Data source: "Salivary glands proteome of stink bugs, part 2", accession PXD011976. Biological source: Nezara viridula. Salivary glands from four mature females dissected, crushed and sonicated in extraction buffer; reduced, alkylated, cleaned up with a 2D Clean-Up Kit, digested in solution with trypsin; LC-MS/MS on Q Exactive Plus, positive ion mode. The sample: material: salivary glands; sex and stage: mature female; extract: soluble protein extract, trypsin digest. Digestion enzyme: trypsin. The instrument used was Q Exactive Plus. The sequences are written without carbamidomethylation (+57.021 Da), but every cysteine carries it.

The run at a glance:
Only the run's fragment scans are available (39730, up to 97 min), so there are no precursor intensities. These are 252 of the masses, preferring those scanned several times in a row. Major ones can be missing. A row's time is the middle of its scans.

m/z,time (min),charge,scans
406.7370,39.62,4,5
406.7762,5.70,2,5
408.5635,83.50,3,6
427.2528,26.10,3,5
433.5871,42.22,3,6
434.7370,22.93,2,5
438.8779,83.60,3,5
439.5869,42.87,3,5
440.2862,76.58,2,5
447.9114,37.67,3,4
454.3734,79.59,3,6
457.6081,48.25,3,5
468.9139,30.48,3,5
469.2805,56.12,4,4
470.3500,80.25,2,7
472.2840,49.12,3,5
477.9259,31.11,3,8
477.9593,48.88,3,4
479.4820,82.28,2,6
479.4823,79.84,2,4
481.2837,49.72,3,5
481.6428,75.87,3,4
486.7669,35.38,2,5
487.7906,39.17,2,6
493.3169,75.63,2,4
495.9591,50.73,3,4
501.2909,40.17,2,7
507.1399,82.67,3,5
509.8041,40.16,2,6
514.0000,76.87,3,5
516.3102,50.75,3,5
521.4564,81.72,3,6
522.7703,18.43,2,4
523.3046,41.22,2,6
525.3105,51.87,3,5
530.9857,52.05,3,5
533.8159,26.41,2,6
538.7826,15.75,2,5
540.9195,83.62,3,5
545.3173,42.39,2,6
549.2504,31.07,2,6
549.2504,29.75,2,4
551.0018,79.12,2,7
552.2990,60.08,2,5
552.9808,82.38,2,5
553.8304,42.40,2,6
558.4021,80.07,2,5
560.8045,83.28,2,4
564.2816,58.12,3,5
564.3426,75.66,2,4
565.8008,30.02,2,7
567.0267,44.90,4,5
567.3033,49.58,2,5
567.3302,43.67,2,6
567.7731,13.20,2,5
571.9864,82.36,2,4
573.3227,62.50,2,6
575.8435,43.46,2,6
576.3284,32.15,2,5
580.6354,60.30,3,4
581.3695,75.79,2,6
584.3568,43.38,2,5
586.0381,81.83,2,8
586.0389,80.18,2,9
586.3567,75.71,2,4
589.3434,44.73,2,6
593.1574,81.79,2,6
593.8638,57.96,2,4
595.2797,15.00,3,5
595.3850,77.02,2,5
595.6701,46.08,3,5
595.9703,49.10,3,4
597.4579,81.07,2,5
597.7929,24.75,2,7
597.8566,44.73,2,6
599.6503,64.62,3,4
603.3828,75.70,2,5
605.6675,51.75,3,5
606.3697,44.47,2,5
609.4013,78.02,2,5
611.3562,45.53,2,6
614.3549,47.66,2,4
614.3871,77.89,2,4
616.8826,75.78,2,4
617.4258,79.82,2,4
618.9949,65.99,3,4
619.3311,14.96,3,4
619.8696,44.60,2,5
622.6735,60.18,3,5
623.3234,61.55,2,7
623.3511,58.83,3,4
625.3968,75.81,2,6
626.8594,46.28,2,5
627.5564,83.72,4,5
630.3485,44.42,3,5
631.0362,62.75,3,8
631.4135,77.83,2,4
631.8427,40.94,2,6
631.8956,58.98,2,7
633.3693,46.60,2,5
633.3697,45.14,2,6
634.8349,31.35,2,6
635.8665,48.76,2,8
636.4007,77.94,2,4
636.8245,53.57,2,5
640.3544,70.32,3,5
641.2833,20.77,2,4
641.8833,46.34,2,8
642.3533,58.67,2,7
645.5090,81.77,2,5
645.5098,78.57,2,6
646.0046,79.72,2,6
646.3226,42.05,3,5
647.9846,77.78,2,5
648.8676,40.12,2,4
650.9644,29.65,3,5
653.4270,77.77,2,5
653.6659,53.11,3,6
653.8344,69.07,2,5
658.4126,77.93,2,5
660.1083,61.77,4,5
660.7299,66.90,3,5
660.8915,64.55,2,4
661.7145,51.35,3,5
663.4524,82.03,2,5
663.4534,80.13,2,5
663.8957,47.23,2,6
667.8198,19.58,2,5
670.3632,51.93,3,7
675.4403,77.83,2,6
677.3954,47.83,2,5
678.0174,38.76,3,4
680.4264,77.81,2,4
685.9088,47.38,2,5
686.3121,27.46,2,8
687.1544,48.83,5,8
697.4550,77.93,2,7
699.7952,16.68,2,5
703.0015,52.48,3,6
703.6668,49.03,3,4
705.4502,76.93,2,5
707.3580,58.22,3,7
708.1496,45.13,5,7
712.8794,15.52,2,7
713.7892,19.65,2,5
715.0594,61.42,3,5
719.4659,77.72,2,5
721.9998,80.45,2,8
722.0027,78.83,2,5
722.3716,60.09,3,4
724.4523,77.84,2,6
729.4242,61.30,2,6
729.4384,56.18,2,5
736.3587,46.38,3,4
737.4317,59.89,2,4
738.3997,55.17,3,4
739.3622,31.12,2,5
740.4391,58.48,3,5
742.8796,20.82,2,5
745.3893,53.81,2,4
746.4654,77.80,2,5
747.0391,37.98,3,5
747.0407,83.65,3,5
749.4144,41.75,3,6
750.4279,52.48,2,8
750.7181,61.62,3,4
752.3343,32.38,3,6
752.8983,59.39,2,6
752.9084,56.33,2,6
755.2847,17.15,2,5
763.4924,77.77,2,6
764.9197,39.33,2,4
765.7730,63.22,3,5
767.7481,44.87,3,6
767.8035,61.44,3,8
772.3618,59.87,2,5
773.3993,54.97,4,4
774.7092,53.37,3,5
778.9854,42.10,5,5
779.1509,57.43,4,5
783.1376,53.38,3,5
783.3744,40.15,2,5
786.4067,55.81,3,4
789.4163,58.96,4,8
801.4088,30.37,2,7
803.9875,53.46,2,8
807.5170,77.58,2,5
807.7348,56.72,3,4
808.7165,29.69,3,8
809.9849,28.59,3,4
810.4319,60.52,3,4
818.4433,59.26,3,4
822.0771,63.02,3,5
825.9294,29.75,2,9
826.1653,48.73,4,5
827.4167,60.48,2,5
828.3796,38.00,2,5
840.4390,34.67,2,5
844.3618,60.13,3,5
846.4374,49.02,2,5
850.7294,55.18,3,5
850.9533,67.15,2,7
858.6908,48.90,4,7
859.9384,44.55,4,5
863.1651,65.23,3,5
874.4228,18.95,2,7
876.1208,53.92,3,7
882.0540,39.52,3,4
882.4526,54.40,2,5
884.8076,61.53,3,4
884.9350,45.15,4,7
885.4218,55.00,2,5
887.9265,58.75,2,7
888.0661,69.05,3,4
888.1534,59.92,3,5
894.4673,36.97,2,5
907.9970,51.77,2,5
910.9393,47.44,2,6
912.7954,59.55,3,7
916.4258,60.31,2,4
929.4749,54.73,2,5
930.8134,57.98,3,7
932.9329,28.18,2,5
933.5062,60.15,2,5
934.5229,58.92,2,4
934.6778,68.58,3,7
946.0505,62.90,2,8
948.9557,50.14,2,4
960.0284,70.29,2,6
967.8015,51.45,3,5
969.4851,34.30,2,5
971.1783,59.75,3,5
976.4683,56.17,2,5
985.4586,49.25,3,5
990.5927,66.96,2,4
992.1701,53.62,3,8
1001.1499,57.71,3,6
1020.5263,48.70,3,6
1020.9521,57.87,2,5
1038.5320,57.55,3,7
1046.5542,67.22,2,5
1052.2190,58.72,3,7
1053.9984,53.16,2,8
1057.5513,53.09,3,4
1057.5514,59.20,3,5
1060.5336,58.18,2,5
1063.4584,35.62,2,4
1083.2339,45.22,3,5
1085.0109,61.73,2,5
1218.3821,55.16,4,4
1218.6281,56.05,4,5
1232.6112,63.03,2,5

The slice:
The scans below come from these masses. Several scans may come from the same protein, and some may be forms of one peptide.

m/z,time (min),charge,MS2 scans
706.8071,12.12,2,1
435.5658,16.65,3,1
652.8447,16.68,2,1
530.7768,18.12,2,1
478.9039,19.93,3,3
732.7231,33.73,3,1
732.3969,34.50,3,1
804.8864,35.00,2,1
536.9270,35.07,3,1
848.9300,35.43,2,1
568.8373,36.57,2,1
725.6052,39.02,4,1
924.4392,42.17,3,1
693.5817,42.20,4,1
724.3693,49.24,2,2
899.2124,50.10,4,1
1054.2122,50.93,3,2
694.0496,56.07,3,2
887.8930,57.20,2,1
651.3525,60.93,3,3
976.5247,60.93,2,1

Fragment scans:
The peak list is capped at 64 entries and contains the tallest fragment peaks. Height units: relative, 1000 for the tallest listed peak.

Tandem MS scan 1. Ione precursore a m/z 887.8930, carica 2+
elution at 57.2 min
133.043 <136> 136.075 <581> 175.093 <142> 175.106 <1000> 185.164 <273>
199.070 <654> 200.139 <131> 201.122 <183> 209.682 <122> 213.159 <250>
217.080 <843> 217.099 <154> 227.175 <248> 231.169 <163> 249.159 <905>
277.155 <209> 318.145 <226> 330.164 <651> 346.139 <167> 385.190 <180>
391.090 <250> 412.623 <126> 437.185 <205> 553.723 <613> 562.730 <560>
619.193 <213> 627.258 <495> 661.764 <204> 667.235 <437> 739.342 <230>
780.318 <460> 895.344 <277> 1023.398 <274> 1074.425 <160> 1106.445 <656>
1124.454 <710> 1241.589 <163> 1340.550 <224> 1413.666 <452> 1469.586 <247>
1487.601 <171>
Hits:
#1 YICDDLDQTFSELVG, probability 99%
Fragment assignments:
133.043  Imm-C(cam)
136.075  Imm-Y
175.106  y2
185.164  int. LV-CO
199.070  int. SE-H2O
213.159  int. LV
217.080  int. SE
249.159  a2
277.155  b2
330.164  int. SEL
391.090  int. CDD
437.185  b3
667.235  b5
780.318  b6
895.344  b7
1023.398  b8
1106.445  b9-H2O
1124.454  b9
1340.550  b11-H2O
1469.586  b12-H2O
1487.601  b12

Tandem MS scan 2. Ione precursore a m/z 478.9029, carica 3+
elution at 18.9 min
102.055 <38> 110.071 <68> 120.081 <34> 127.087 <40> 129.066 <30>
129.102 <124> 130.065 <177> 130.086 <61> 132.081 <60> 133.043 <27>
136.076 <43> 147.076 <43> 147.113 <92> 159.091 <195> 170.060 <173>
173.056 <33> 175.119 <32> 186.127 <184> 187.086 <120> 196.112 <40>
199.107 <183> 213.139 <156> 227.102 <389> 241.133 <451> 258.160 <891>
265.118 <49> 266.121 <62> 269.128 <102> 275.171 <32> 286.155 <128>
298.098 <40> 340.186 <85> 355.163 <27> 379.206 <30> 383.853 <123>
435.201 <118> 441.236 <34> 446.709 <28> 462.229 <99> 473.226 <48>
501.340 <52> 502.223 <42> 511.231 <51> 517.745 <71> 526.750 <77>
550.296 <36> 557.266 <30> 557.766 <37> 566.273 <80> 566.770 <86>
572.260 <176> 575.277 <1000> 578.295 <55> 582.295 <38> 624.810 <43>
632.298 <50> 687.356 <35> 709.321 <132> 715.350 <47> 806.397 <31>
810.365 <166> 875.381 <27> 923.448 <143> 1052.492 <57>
Hits:
#1 WVPEITHHCQK, probability 99%
Fragment assignments:
102.055  Imm-E
110.071  Imm-H
129.102  y1-H2O
130.086  y1-NH3
133.043  Imm-C(cam)
147.113  y1
159.091  Imm-W
199.107  int. PE-CO
227.102  int. PE
258.160  a2
275.171  y2
286.155  b2
298.098  int. HC
340.186  int. PEI
355.163  y5++
383.853  y9+++
435.201  y3
441.236  int. PEIT
462.229  y7++
473.226  p-NH3+++
517.745  y8-H2O++
526.750  y8++
566.273  y9-H2O++
566.770  y9-H2O++ iso1
572.260  y4
575.277  y9++
578.295  int. PEITH
624.810  y10++
709.321  y5
715.350  int. PEITHH
810.365  y6
923.448  y7
1052.492  y8

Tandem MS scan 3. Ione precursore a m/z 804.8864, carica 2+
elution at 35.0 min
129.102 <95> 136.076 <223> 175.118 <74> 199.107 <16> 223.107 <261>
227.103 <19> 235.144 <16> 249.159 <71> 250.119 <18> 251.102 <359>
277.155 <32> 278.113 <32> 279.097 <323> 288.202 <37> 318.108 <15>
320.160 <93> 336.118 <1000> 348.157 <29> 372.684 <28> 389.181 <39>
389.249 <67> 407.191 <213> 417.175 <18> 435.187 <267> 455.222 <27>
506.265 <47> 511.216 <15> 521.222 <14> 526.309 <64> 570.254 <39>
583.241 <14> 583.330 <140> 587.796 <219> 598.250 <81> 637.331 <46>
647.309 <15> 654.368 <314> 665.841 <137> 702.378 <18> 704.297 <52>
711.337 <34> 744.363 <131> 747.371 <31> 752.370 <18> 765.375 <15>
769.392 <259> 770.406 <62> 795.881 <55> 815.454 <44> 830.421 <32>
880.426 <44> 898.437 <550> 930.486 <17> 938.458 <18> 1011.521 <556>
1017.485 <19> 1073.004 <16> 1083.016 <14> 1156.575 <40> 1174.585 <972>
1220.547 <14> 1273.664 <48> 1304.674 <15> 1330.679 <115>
Hits:
#1 DYGVYLEDAGHTLR, probability 99%
Fragment assignments:
136.076  Imm-Y
175.118  y1
249.159  int. YL-CO
251.102  a2
277.155  int. YL
279.097  b2
288.202  y2
318.108  b3-H2O
320.160  int. YGV
336.118  b3
389.249  y3
407.191  a4
417.175  b4-H2O
435.187  b4
506.265  y9++
521.222  int. YLED
526.309  y4
570.254  a5
583.330  y5
587.796  y10++
598.250  b5
637.331  y11++
654.368  y6
665.841  y12++
711.337  b6
747.371  y13++
752.370  y7-NH3
769.392  y7
795.881  p-H2O++
880.426  y8-H2O
898.437  y8
1011.521  y9
1156.575  y10-H2O
1174.585  y10
1330.679  y12

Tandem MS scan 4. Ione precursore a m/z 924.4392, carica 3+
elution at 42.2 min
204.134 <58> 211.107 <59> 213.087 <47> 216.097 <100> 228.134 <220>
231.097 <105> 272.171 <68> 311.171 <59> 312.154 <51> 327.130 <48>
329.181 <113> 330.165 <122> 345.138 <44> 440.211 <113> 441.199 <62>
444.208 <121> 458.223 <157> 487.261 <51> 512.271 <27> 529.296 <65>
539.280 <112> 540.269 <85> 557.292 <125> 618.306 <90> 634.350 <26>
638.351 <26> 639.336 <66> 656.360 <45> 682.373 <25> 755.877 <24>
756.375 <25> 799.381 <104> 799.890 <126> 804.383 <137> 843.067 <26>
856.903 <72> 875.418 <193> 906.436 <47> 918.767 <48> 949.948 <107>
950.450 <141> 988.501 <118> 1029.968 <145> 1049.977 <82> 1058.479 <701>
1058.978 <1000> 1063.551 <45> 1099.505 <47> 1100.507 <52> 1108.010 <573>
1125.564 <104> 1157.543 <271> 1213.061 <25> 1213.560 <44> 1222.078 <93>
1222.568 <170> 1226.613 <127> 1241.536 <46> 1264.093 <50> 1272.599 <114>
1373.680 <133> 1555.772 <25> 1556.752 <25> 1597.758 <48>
Hits:
#1 LNTEVVGCSVDSHFTHLAWMNTPR, probability 98%
Fragment assignments:
211.107  b2-NH3
213.087  int. TE-H2O
216.097  int. NT
228.134  b2
231.097  int. TE
272.171  y2
311.171  b3-H2O
312.154  b3-NH3
327.130  int. NTE-H2O
329.181  b3
330.165  int. TEV
345.138  int. NTE
440.211  b4-H2O
441.199  b4-NH3
444.208  int. NTEV
458.223  b4
487.261  y4
529.296  a5
539.280  b5-H2O
540.269  b5-NH3
557.292  b5
618.306  y5
638.351  b6-H2O
639.336  b6-NH3
656.360  b6
755.877  y12++
756.375  y12++ iso1
799.381  y13++
804.383  y6
856.903  y14++
875.418  y7
906.436  y15++
918.767  p-NH3+++
949.948  y16++
950.450  y16++ iso1
988.501  y8
1029.968  y17++
1049.977  y18-NH3++
1058.479  y18++
1058.978  y18++ iso1
1099.505  y19-NH3++
1108.010  y19++
1125.564  y9
1157.543  y20++
1213.061  y21-H2O++
1213.560  y21-NH3++
1222.078  y21++
1226.613  y10
1264.093  y22-NH3++
1272.599  y22++
1373.680  y11
1597.758  y13

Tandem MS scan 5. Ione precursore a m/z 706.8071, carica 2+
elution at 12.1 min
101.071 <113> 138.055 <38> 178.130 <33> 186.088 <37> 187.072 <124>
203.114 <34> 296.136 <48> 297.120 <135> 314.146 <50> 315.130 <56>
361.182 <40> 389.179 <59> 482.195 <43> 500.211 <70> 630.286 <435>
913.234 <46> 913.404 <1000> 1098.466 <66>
Hits:
#1 GEQGQPGEPGDEGR, probability 90%
Fragment assignments:
101.071  Imm-Q
186.088  int. QG
187.072  b2
297.120  b3-H2O
314.146  int. QGQ
315.130  b3
361.182  y3
482.195  b5-H2O
500.211  b5
630.286  y6
913.404  y9

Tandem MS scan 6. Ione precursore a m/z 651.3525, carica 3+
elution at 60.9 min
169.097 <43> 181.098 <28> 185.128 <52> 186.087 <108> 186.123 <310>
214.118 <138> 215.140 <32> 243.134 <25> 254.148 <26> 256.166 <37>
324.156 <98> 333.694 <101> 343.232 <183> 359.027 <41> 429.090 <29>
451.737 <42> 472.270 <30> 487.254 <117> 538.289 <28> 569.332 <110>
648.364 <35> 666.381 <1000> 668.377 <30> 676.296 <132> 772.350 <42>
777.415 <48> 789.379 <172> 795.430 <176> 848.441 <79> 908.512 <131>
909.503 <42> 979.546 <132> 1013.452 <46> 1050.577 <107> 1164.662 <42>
Hits:
#1 NVFDEAILAALEPPEPVK, probability 99%
Fragment assignments:
185.128  int. AI
186.123  a2
214.118  b2
215.140  int. LE-CO
243.134  int. LE
256.166  int. LAA
324.156  int. EPP
333.694  y6++
343.232  y3
472.270  y4
569.332  y5
648.364  y6-H2O
666.381  y6
676.296  b6
772.350  b7-NH3
777.415  y7-H2O
789.379  b7
795.430  y7
908.512  y8
979.546  y9
1050.577  y10

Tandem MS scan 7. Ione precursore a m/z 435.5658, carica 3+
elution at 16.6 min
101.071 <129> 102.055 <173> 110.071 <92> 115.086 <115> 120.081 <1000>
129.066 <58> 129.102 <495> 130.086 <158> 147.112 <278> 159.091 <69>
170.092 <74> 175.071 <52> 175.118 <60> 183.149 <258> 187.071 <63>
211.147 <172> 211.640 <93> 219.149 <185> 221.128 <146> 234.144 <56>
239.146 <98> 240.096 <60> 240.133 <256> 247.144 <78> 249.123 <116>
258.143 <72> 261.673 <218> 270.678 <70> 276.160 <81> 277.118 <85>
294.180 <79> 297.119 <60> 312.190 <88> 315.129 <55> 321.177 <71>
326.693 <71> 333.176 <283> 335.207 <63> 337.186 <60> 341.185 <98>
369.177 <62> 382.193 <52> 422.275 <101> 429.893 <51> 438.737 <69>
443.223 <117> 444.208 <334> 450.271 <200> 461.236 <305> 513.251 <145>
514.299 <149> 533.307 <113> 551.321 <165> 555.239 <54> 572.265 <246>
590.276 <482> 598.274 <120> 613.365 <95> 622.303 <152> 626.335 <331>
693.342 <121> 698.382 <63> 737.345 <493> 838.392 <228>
Hits:
#1 QKPITFEQGEK, probability 99%
Fragment assignments:
101.071  a1
102.055  Imm-E
120.081  b2-H2O++
129.102  y1-H2O
130.086  y1-NH3
147.112  y1
187.071  int. GE
221.128  int. TF-CO
240.133  b2-NH3
249.123  int. TF
258.143  y2-H2O
277.118  int. FE
294.180  int. PIT-H2O
297.119  int. EQG-H2O
312.190  int. PIT
315.129  int. EQG
333.176  y3
337.186  b3-NH3
369.177  y6++
429.893  p-NH3+++
443.223  y4-H2O
444.208  y4-NH3
450.271  b4-NH3
461.236  y4
551.321  b5-NH3
572.265  y5-H2O
590.276  y5
698.382  b6-NH3
737.345  y6
838.392  y7

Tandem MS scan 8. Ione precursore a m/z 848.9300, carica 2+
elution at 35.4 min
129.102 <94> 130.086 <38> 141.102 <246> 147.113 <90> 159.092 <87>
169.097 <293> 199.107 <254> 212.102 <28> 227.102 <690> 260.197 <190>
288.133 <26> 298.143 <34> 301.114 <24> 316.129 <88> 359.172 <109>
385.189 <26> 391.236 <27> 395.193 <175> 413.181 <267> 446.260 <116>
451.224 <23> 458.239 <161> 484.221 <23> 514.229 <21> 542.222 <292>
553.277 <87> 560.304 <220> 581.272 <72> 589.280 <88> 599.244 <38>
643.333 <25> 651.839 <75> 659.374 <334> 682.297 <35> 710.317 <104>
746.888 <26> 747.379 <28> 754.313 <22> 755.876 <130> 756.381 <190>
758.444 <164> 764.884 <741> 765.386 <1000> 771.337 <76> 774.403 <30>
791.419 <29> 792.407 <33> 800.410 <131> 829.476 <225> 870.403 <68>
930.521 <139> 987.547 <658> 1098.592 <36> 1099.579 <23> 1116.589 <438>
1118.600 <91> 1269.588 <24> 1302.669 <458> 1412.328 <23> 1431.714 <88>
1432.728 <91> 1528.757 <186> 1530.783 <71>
Hits:
#1 PAPEWEGTAVVNGELK, probability 99%
Fragment assignments:
129.102  y1-H2O
130.086  y1-NH3
141.102  a2
147.113  y1
159.092  Imm-W
169.097  b2
199.107  int. PE-CO
227.102  int. PE
260.197  y2
288.133  int. EW-CO
301.114  int. NGE
316.129  int. EW
395.193  b4
413.181  int. PEW
446.260  y4
484.221  int. APEW
542.222  int. PEWE
553.277  a5
560.304  y5
581.272  b5
599.244  int. PEWEG
651.839  y12++
659.374  y6
710.317  b6
755.876  y14-H2O++
756.381  y14-H2O++ iso1
758.444  y7
764.884  y14++
765.386  y14++ iso1
800.410  y15++
829.476  y8
930.521  y9
987.547  y10
1116.589  y11
1302.669  y12
1431.714  y13
1432.728  y13 iso1
1528.757  y14

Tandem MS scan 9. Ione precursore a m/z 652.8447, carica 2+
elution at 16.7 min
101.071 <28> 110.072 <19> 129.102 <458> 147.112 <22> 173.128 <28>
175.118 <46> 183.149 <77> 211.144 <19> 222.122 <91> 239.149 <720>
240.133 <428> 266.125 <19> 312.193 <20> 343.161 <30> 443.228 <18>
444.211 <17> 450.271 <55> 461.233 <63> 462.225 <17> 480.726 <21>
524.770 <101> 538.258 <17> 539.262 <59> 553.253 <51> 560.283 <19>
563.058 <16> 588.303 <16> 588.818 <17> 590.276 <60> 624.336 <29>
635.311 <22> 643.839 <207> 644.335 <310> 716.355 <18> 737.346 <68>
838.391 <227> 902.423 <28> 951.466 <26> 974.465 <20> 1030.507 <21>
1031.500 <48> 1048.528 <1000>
The same neutral mass as scan 7, at another charge and at about the same time. The peaks in common include scan 7's y1, y4, y5, y6 and y7.
Hits:
#1 QKPITFEQGEK, probability 99%
Fragment assignments:
101.071  a1
129.102  y1-H2O
147.112  y1
183.149  int. PI-CO
211.144  int. PI
239.149  b2-H2O
240.133  b2-NH3
312.193  int. PIT
443.228  y4-H2O
444.211  y4-NH3
450.271  b4-NH3
461.233  y4
524.770  y9++
588.303  int. PITFE
588.818  y10++
590.276  y5
643.839  p-H2O++
644.335  p-NH3++
716.355  int. PITFEQ
737.346  y6
838.391  y7
951.466  y8
1030.507  y9-H2O
1031.500  y9-NH3
1048.528  y9

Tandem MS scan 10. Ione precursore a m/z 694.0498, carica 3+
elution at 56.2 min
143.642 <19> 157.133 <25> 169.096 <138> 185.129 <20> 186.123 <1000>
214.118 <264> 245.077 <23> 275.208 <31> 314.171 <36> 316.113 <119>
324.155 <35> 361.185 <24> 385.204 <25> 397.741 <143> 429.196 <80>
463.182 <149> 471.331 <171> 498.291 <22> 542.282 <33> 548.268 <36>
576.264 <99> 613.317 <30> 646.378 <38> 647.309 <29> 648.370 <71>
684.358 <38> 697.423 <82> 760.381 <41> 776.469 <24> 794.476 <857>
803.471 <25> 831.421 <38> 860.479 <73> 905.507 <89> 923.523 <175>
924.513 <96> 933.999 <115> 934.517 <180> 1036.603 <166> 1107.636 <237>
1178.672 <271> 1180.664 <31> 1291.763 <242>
Compared with scan 6, the neutral mass is about 128.09 Da heavier. Shared peaks include that scan's b2. Moved by the same mass, divided by the ion's charge: scan 6's y3 to 471.331 (y4 here), y5 to 697.423 (y6 here), y6 to 794.476 (y7 here), y6++ to 397.741 (y7++ here), y7 to 923.523 (y8 here).
Hits:
#1 NVFDEAILAALEPPEPVKK, probability 99%
Fragment assignments:
157.133  int. AI-CO
185.129  int. AI
186.123  a2
214.118  b2
245.077  int. DE
275.208  y2
314.171  int. EAI
316.113  int. DEA
324.155  int. EPP
361.185  b3
397.741  y7++
429.196  int. DEAI
463.182  int. FDEA
471.331  y4
646.378  y12++
648.370  int. PPEPVK
697.423  y6
776.469  y7-H2O
794.476  y7
860.479  y16++
905.507  y8-H2O
923.523  y8
933.999  y17++
1036.603  y9
1107.636  y10
1178.672  y11
1291.763  y12

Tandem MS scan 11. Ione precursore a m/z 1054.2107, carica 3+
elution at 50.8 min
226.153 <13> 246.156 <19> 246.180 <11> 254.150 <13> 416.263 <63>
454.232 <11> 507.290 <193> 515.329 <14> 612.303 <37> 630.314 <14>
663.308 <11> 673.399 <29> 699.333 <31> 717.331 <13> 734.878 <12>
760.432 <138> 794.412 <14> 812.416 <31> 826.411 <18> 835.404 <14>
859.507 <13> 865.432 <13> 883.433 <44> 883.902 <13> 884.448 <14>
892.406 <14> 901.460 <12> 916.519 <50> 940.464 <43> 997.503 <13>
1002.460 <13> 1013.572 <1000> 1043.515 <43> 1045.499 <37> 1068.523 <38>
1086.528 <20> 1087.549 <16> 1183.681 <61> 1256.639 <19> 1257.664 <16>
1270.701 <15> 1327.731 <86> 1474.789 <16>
Hits: no reliable match

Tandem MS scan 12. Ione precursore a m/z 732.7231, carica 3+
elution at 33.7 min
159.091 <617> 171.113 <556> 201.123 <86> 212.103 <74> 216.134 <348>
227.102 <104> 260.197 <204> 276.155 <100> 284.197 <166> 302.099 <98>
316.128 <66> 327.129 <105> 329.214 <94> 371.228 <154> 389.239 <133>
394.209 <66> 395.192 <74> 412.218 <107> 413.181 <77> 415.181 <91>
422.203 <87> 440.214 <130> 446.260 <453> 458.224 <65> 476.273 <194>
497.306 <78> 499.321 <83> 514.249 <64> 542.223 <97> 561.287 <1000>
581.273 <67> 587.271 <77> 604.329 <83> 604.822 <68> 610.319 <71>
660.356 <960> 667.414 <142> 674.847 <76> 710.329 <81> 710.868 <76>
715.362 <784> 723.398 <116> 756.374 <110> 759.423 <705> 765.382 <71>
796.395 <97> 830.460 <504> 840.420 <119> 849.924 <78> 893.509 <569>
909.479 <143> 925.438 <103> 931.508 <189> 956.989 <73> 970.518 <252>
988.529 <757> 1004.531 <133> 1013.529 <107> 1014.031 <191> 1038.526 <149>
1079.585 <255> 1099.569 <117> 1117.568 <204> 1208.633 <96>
Hits:
#1 AVISKPAPEWEGTAVVN(deam)GELK, probability 99%
Fragment assignments:
159.091  Imm-W
171.113  b2
201.123  int. IS
216.134  int. SK
227.102  int. PE
260.197  y2
284.197  b3
302.099  int. N(deam)GE
316.128  int. EW
371.228  b4
389.239  y3
395.192  int. PAPE
413.181  int. PEW
415.181  int. N(deam)GEL
446.260  y4
499.321  b5
542.223  int. PEWE
561.287  y5
581.273  int. PAPEW
604.822  b11++
660.356  y6
667.414  b7
674.847  b13-H2O++
756.374  y14-H2O++
759.423  y7
765.382  y14++
830.460  y8
840.420  y16-H2O++
893.509  b9
931.508  y9
956.989  y18++
970.518  y10-H2O
988.529  y10
1004.531  y19-H2O++
1013.529  y19++
1014.031  y19++ iso1
1079.585  b10
1099.569  y11-H2O
1117.568  y11
1208.633  b11

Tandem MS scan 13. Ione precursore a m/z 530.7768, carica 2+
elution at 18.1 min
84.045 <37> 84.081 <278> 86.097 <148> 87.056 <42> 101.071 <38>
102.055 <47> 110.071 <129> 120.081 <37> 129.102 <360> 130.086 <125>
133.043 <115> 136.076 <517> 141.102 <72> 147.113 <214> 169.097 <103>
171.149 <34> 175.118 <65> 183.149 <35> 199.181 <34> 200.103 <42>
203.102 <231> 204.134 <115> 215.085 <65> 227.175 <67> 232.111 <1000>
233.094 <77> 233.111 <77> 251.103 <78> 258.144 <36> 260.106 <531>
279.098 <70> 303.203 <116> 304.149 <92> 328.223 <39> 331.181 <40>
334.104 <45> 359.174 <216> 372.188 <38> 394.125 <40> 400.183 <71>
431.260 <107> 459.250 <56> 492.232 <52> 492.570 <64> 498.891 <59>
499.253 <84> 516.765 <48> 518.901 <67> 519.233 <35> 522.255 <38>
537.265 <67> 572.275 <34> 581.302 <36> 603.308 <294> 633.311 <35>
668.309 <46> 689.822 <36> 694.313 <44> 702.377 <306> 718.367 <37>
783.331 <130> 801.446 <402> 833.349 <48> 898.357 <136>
Hits:
#1 CVVVGDGAVGK, probability 99%
Fragment assignments:
84.081  Imm-K-NH3
129.102  y1-H2O
130.086  y1-NH3
133.043  a1
147.113  y1
204.134  y2
232.111  a2
260.106  b2
303.203  y3
331.181  a3
359.174  b3
431.260  y5
603.308  y7
702.377  y8
801.446  y9
Probably co-isolated: YDDMASTMK (2+), giving b2 279.098, b3 394.125, y6 668.309, y7 783.331, y8 898.357

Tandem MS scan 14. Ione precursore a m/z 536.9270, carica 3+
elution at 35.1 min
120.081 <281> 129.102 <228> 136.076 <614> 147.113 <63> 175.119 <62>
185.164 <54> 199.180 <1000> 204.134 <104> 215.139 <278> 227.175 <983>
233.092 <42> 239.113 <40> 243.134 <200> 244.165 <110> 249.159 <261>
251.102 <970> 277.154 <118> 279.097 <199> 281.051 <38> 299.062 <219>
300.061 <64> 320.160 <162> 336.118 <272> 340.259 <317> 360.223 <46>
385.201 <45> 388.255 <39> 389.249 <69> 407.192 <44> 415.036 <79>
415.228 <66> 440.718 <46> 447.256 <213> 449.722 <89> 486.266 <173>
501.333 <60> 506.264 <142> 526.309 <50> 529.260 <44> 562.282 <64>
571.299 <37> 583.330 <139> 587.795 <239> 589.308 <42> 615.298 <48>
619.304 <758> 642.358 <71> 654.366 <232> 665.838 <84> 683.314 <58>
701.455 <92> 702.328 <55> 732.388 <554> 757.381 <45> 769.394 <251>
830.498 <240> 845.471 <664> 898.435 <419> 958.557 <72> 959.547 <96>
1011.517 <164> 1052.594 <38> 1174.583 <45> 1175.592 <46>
Same neutral mass as scan 3, in a different charge state and at about the same time. Shared peaks include that scan's y6, y7, y8, y9, y9++, y10, y10++ and y12++.
Hits:
#1 DYGVYLEDAGHTLR, probability 99%
Fragment assignments:
136.076  Imm-Y
175.119  y1
251.102  a2
279.097  b2
320.160  int. YGV
336.118  b3
385.201  y7++
389.249  y3
440.718  y8-H2O++
449.722  y8++
506.264  y9++
526.309  y4
583.330  y5
587.795  y10++
654.366  y6
665.838  y12++
769.394  y7
898.435  y8
1011.517  y9
1174.583  y10
1175.592  y10 iso1
Probably co-isolated: HTFDLSFDGVAGNPK (3+), giving y1 147.113, b2 239.113, y2 244.165, y4 415.228, y5 486.266, y7 642.358, y8 757.381

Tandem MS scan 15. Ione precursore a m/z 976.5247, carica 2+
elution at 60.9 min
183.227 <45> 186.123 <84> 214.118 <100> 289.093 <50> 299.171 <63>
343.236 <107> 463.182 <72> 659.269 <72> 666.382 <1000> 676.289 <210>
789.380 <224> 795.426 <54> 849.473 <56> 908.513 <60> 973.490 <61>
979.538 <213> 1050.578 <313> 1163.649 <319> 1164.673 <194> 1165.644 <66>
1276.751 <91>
Same neutral mass as scan 6, in a different charge state and at about the same time. The peaks in common include scan 6's b6, b7, y3, y6, y7, y8, y9 and y10.
Hits:
#1 NVFDEAILAALEPPEPVK, probability 99%
Fragment assignments:
186.123  a2
214.118  b2
343.236  y3
463.182  int. FDEA
659.269  b6-NH3
666.382  y6
676.289  b6
789.380  b7
795.426  y7
908.513  y8
973.490  b9
979.538  y9
1050.578  y10
1163.649  y11
1276.751  y12

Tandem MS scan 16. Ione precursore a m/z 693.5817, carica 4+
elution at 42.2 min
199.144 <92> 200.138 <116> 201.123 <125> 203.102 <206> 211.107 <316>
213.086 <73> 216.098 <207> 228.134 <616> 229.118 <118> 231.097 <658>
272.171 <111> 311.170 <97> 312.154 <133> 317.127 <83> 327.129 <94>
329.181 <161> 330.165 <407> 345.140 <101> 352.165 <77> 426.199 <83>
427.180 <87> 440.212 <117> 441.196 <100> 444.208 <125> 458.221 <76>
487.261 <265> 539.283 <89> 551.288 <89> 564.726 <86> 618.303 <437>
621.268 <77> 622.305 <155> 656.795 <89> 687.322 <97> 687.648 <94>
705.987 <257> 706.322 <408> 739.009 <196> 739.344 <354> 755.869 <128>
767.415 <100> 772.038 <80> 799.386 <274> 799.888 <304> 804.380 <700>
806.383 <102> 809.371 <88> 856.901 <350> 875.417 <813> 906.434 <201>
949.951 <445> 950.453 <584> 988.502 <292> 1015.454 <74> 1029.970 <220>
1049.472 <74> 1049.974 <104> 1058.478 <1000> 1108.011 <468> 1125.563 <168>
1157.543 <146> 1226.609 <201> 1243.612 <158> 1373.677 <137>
The same neutral mass as scan 4, at another charge and at about the same time. Shared peaks include scan 4's y13++, y14++, y15++, y16++, y17++, y18++, y19++ and y20++.
Hits:
#1 LNTEVVGCSVDSHFTHLAWMNTPR, probability 99%
Fragment assignments:
199.144  int. VV
200.138  a2
201.123  int. EV-CO
203.102  int. TE-CO
211.107  b2-NH3
213.086  int. TE-H2O
216.098  int. NT
228.134  b2
229.118  int. EV
231.097  int. TE
272.171  y2
311.170  b3-H2O
312.154  b3-NH3
317.127  int. VGC
327.129  int. NTE-H2O
329.181  b3
330.165  int. TEV
345.140  int. NTE
440.212  b4-H2O
441.196  b4-NH3
444.208  int. NTEV
458.221  b4
487.261  y4
539.283  b5-H2O
618.303  y5
705.987  y18+++
706.322  y18+++ iso1
739.009  y19+++
739.344  y19+++ iso1
755.869  y12++
772.038  y20+++
799.386  y13++
799.888  y13++ iso1
804.380  y6
856.901  y14++
875.417  y7
906.434  y15++
949.951  y16++
950.453  y16++ iso1
988.502  y8
1029.970  y17++
1049.472  y18-H2O++
1049.974  y18-H2O++ iso1
1058.478  y18++
1108.011  y19++
1125.563  y9
1157.543  y20++
1226.609  y10
1373.677  y11

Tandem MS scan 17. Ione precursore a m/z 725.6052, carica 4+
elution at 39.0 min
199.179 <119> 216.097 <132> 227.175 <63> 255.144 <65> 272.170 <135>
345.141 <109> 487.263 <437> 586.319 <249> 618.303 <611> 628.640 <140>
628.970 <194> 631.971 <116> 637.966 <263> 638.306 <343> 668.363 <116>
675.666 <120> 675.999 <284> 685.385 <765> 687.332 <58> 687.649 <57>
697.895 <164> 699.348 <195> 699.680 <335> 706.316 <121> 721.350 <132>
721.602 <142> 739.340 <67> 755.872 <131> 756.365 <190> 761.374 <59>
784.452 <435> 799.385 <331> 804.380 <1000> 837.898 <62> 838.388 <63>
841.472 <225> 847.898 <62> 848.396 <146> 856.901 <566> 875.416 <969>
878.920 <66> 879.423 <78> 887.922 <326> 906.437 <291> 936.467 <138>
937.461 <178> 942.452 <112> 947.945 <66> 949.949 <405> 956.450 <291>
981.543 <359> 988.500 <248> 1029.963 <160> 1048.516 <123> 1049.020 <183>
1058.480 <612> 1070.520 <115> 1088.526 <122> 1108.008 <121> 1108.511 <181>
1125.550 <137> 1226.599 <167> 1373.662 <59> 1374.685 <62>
Relative to scan 16, the neutral mass is about 128.09 Da heavier. Recurring here: scan 16's y12++, y13++, y14++, y15++, y16++, y17++, y18++ and y19++. Shifted by that mass: scan 16's b4 to 586.319 (b5 here).
Hits:
#1 KLNTEVVGCSVDSHFTHLAWMNTPR, probability 99%
Fragment assignments:
216.097  int. NT
255.144  y2-NH3
272.170  y2
345.141  int. NTE
487.263  y4
586.319  b5
618.303  y5
637.966  b17+++
638.306  b17+++ iso1
668.363  b6-NH3
675.666  b18+++
675.999  b18+++ iso1
685.385  b6
687.332  y11++
699.348  b19+++
699.680  b19+++ iso1
721.350  p-NH3++++
721.602  p-NH3++++ iso1
755.872  y12++
761.374  b20+++
784.452  b7
799.385  y13++
804.380  y6
841.472  b8
847.898  y14-H2O++
848.396  y14-NH3++
856.901  y14++
875.416  y7
878.920  b16-H2O++
879.423  b16-NH3++
887.922  b16++
906.437  y15++
947.945  b17-NH3++
949.949  y16++
956.450  b17++
988.500  y8
1029.963  y17++
1048.516  b19++
1049.020  b19++ iso1
1058.480  y18++
1070.520  b10-H2O
1088.526  b10
1108.008  y19++
1108.511  y19++ iso1
1125.550  y9
1226.599  y10
1373.662  y11

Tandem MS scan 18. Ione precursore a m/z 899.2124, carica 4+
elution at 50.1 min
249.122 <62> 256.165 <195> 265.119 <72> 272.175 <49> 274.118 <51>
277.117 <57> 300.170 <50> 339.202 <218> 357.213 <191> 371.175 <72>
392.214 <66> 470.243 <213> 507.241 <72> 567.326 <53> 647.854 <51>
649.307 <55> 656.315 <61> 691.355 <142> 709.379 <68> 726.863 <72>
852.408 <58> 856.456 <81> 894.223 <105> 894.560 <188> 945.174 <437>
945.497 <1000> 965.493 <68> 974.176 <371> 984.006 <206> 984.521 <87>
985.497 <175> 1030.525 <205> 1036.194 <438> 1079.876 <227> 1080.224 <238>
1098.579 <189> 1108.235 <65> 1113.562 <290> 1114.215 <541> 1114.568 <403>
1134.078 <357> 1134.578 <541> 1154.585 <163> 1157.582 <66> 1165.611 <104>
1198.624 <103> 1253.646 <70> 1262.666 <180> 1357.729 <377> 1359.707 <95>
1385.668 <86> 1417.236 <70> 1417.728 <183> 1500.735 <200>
Hits:
#1 GVVTMWSPNVQKPLASMLCHPTGVQAIAIDSTGK, probability 90%
Fragment assignments:
256.165  b3
339.202  b4-H2O
357.213  b4
392.214  y4
470.243  b5-H2O
507.241  y5
567.326  int. PNVQK
656.315  b6-H2O
691.355  y7
974.176  y28+++
1036.194  y29+++
1079.876  y30+++
1113.562  y31+++
1134.078  y22++
1134.578  y22++ iso1
1253.646  y24-NH3++
1357.729  y14
1359.707  y26-H2O++
1417.236  y27++
1417.728  y27++ iso1

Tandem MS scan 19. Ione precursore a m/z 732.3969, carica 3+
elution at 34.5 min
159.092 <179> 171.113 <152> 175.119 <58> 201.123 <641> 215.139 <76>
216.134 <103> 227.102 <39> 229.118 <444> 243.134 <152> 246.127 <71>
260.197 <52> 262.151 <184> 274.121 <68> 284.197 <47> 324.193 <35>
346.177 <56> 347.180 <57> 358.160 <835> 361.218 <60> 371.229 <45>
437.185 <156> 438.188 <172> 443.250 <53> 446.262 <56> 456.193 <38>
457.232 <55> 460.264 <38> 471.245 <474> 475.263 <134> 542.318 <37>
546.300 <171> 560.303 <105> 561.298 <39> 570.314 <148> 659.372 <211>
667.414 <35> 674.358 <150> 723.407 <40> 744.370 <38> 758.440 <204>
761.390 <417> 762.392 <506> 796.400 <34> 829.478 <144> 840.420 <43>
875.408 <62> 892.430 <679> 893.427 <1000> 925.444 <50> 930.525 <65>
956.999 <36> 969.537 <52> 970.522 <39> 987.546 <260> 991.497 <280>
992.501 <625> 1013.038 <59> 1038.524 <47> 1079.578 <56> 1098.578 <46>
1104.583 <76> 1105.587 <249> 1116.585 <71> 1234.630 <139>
Against scan 12, this peptide measures about 0.98 Da lighter. The peaks in common include scan 12's b2, b3, b4, b7, b10, y2 and y4. Moved by the same mass: that scan's y5 to 560.303, y6 to 659.372, y7 to 758.440, y8 to 829.478, y9 to 930.525.
Hits:
#1 AVISKPAPEWEGTAVVNGELK, probability 99%
Fragment assignments:
159.092  Imm-W
171.113  b2
260.197  y2
284.197  b3
371.229  b4
446.262  y4
560.303  y5
659.372  y6
667.414  b7
758.440  y7
829.478  y8
840.420  y16-NH3++
930.525  y9
969.537  y10-H2O
970.522  y10-NH3
987.546  y10
1013.038  y19++
1079.578  b10
1098.578  y11-H2O
1116.585  y11
Probably co-isolated: DIELVMSQANVSR (2+), giving y1 175.119, b2 229.118, y2 262.151, b3 358.160, y3 361.218, b4 471.245, y4 475.263, y5 546.300, b5 570.314, y6 674.358, y7 761.390, y8 892.430, y9 991.497, y10 1104.583

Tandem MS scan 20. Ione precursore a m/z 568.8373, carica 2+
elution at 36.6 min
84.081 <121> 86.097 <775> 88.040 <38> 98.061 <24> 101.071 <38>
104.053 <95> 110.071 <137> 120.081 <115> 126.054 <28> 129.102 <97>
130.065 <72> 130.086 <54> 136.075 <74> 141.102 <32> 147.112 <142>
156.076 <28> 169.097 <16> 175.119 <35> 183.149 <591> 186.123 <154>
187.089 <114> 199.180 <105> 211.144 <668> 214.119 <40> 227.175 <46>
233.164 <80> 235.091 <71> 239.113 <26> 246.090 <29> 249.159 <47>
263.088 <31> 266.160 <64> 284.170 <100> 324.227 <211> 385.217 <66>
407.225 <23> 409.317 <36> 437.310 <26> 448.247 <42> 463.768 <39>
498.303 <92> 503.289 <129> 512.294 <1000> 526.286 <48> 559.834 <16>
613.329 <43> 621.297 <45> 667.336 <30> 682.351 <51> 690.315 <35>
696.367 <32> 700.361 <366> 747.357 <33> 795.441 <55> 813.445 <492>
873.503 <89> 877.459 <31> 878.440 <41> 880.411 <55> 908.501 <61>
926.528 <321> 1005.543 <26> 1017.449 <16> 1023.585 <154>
Hits:
#1 IPLLSDLTHK, probability 99%
Fragment assignments:
84.081  Imm-K-NH3
86.097  Imm-L/I
88.040  Imm-D
110.071  Imm-H
129.102  y1-H2O
130.086  y1-NH3
147.112  y1
183.149  a2
199.180  int. LL-CO
211.144  b2
227.175  int. LL
239.113  int. TH
266.160  y2-H2O
284.170  y2
324.227  b3
385.217  y3
407.225  y7++
409.317  a4
437.310  b4
463.768  y8++
498.303  y4
503.289  y9-H2O++
512.294  y9++
526.286  int. PLLSD
559.834  p-H2O++
613.329  y5
682.351  y6-H2O
700.361  y6
795.441  y7-H2O
813.445  y7
926.528  y8
1023.585  y9

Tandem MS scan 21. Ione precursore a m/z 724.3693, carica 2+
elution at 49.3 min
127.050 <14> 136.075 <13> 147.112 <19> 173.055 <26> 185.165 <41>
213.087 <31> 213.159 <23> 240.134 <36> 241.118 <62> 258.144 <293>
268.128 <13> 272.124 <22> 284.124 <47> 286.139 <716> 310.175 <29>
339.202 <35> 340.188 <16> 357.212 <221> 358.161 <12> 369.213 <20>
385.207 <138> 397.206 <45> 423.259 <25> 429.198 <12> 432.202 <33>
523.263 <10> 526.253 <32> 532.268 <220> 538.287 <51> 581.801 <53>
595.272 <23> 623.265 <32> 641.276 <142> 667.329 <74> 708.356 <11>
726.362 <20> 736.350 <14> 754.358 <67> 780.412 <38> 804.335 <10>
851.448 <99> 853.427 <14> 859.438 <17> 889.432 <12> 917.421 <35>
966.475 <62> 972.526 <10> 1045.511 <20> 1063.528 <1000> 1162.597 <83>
Hits: none found

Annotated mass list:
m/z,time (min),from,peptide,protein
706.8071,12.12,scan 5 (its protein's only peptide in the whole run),GEQGQPGEPGDEGR,Collagen IV NC1 domain-containing protein (A0A9P0E2N6) (rests on one peptide)
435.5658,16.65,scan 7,QKPITFEQGEK,Cdc42 homolog (A0A9P0H5C3)
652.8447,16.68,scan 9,QKPITFEQGEK,Cdc42 homolog (A0A9P0H5C3)
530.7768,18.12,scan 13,CVVVGDGAVGK,Cdc42 homolog (A0A9P0H5C3)
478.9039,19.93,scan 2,WVPEITHHCQK,Cdc42 homolog (A0A9P0H5C3)
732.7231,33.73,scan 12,AVISKPAPEWEGTAVVN(deam)GELK,thioredoxin-dependent peroxiredoxin (A0A9P0HSS7)
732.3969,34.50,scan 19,AVISKPAPEWEGTAVVNGELK,thioredoxin-dependent peroxiredoxin (A0A9P0HSS7)
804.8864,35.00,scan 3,DYGVYLEDAGHTLR,thioredoxin-dependent peroxiredoxin (A0A9P0HSS7)
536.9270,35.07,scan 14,DYGVYLEDAGHTLR,thioredoxin-dependent peroxiredoxin (A0A9P0HSS7)
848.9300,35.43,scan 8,PAPEWEGTAVVNGELK,thioredoxin-dependent peroxiredoxin (A0A9P0HSS7)
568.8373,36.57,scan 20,IPLLSDLTHK,thioredoxin-dependent peroxiredoxin (A0A9P0HSS7)
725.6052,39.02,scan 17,KLNTEVVGCSVDSHFTHLAWMNTPR,thioredoxin-dependent peroxiredoxin (A0A9P0HSS7)
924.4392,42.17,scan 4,LNTEVVGCSVDSHFTHLAWMNTPR,thioredoxin-dependent peroxiredoxin (A0A9P0HSS7)
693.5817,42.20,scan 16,LNTEVVGCSVDSHFTHLAWMNTPR,thioredoxin-dependent peroxiredoxin (A0A9P0HSS7)
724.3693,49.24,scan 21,unlabelled,-
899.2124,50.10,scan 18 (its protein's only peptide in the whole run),GVVTMWSPNVQKPLASMLCHPTGVQAIAIDSTGK,BING4 C-terminal domain-containing protein (A0A9P0MSN3) (rests on one peptide)
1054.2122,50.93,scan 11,unlabelled,-
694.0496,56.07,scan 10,NVFDEAILAALEPPEPVKK,Cdc42 homolog (A0A9P0H5C3)
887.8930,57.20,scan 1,YICDDLDQTFSELVG,Tropomyosin (A0A9P0MR51)
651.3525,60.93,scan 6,NVFDEAILAALEPPEPVK,Cdc42 homolog (A0A9P0H5C3)
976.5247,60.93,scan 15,NVFDEAILAALEPPEPVK,Cdc42 homolog (A0A9P0H5C3)

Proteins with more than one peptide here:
- Scans 2, 6, 7, 9, 10, 13 and 15: 5 peptides of Cdc42 homolog (NEZAVI_LOCUS5951, A0A9P0H5C3). These scans cover residues 6-16, 97-107, 134-144 and 167-185 of its 191 residues.
- Scans 3, 4, 8, 12, 14, 16, 17, 19 and 20: 6 peptides of thioredoxin-dependent peroxiredoxin (NEZAVI_LOCUS15086, A0A9P0HSS7). These scans cover residues 53-73, 114-138, 148-157 and 161-174 of its 254 residues.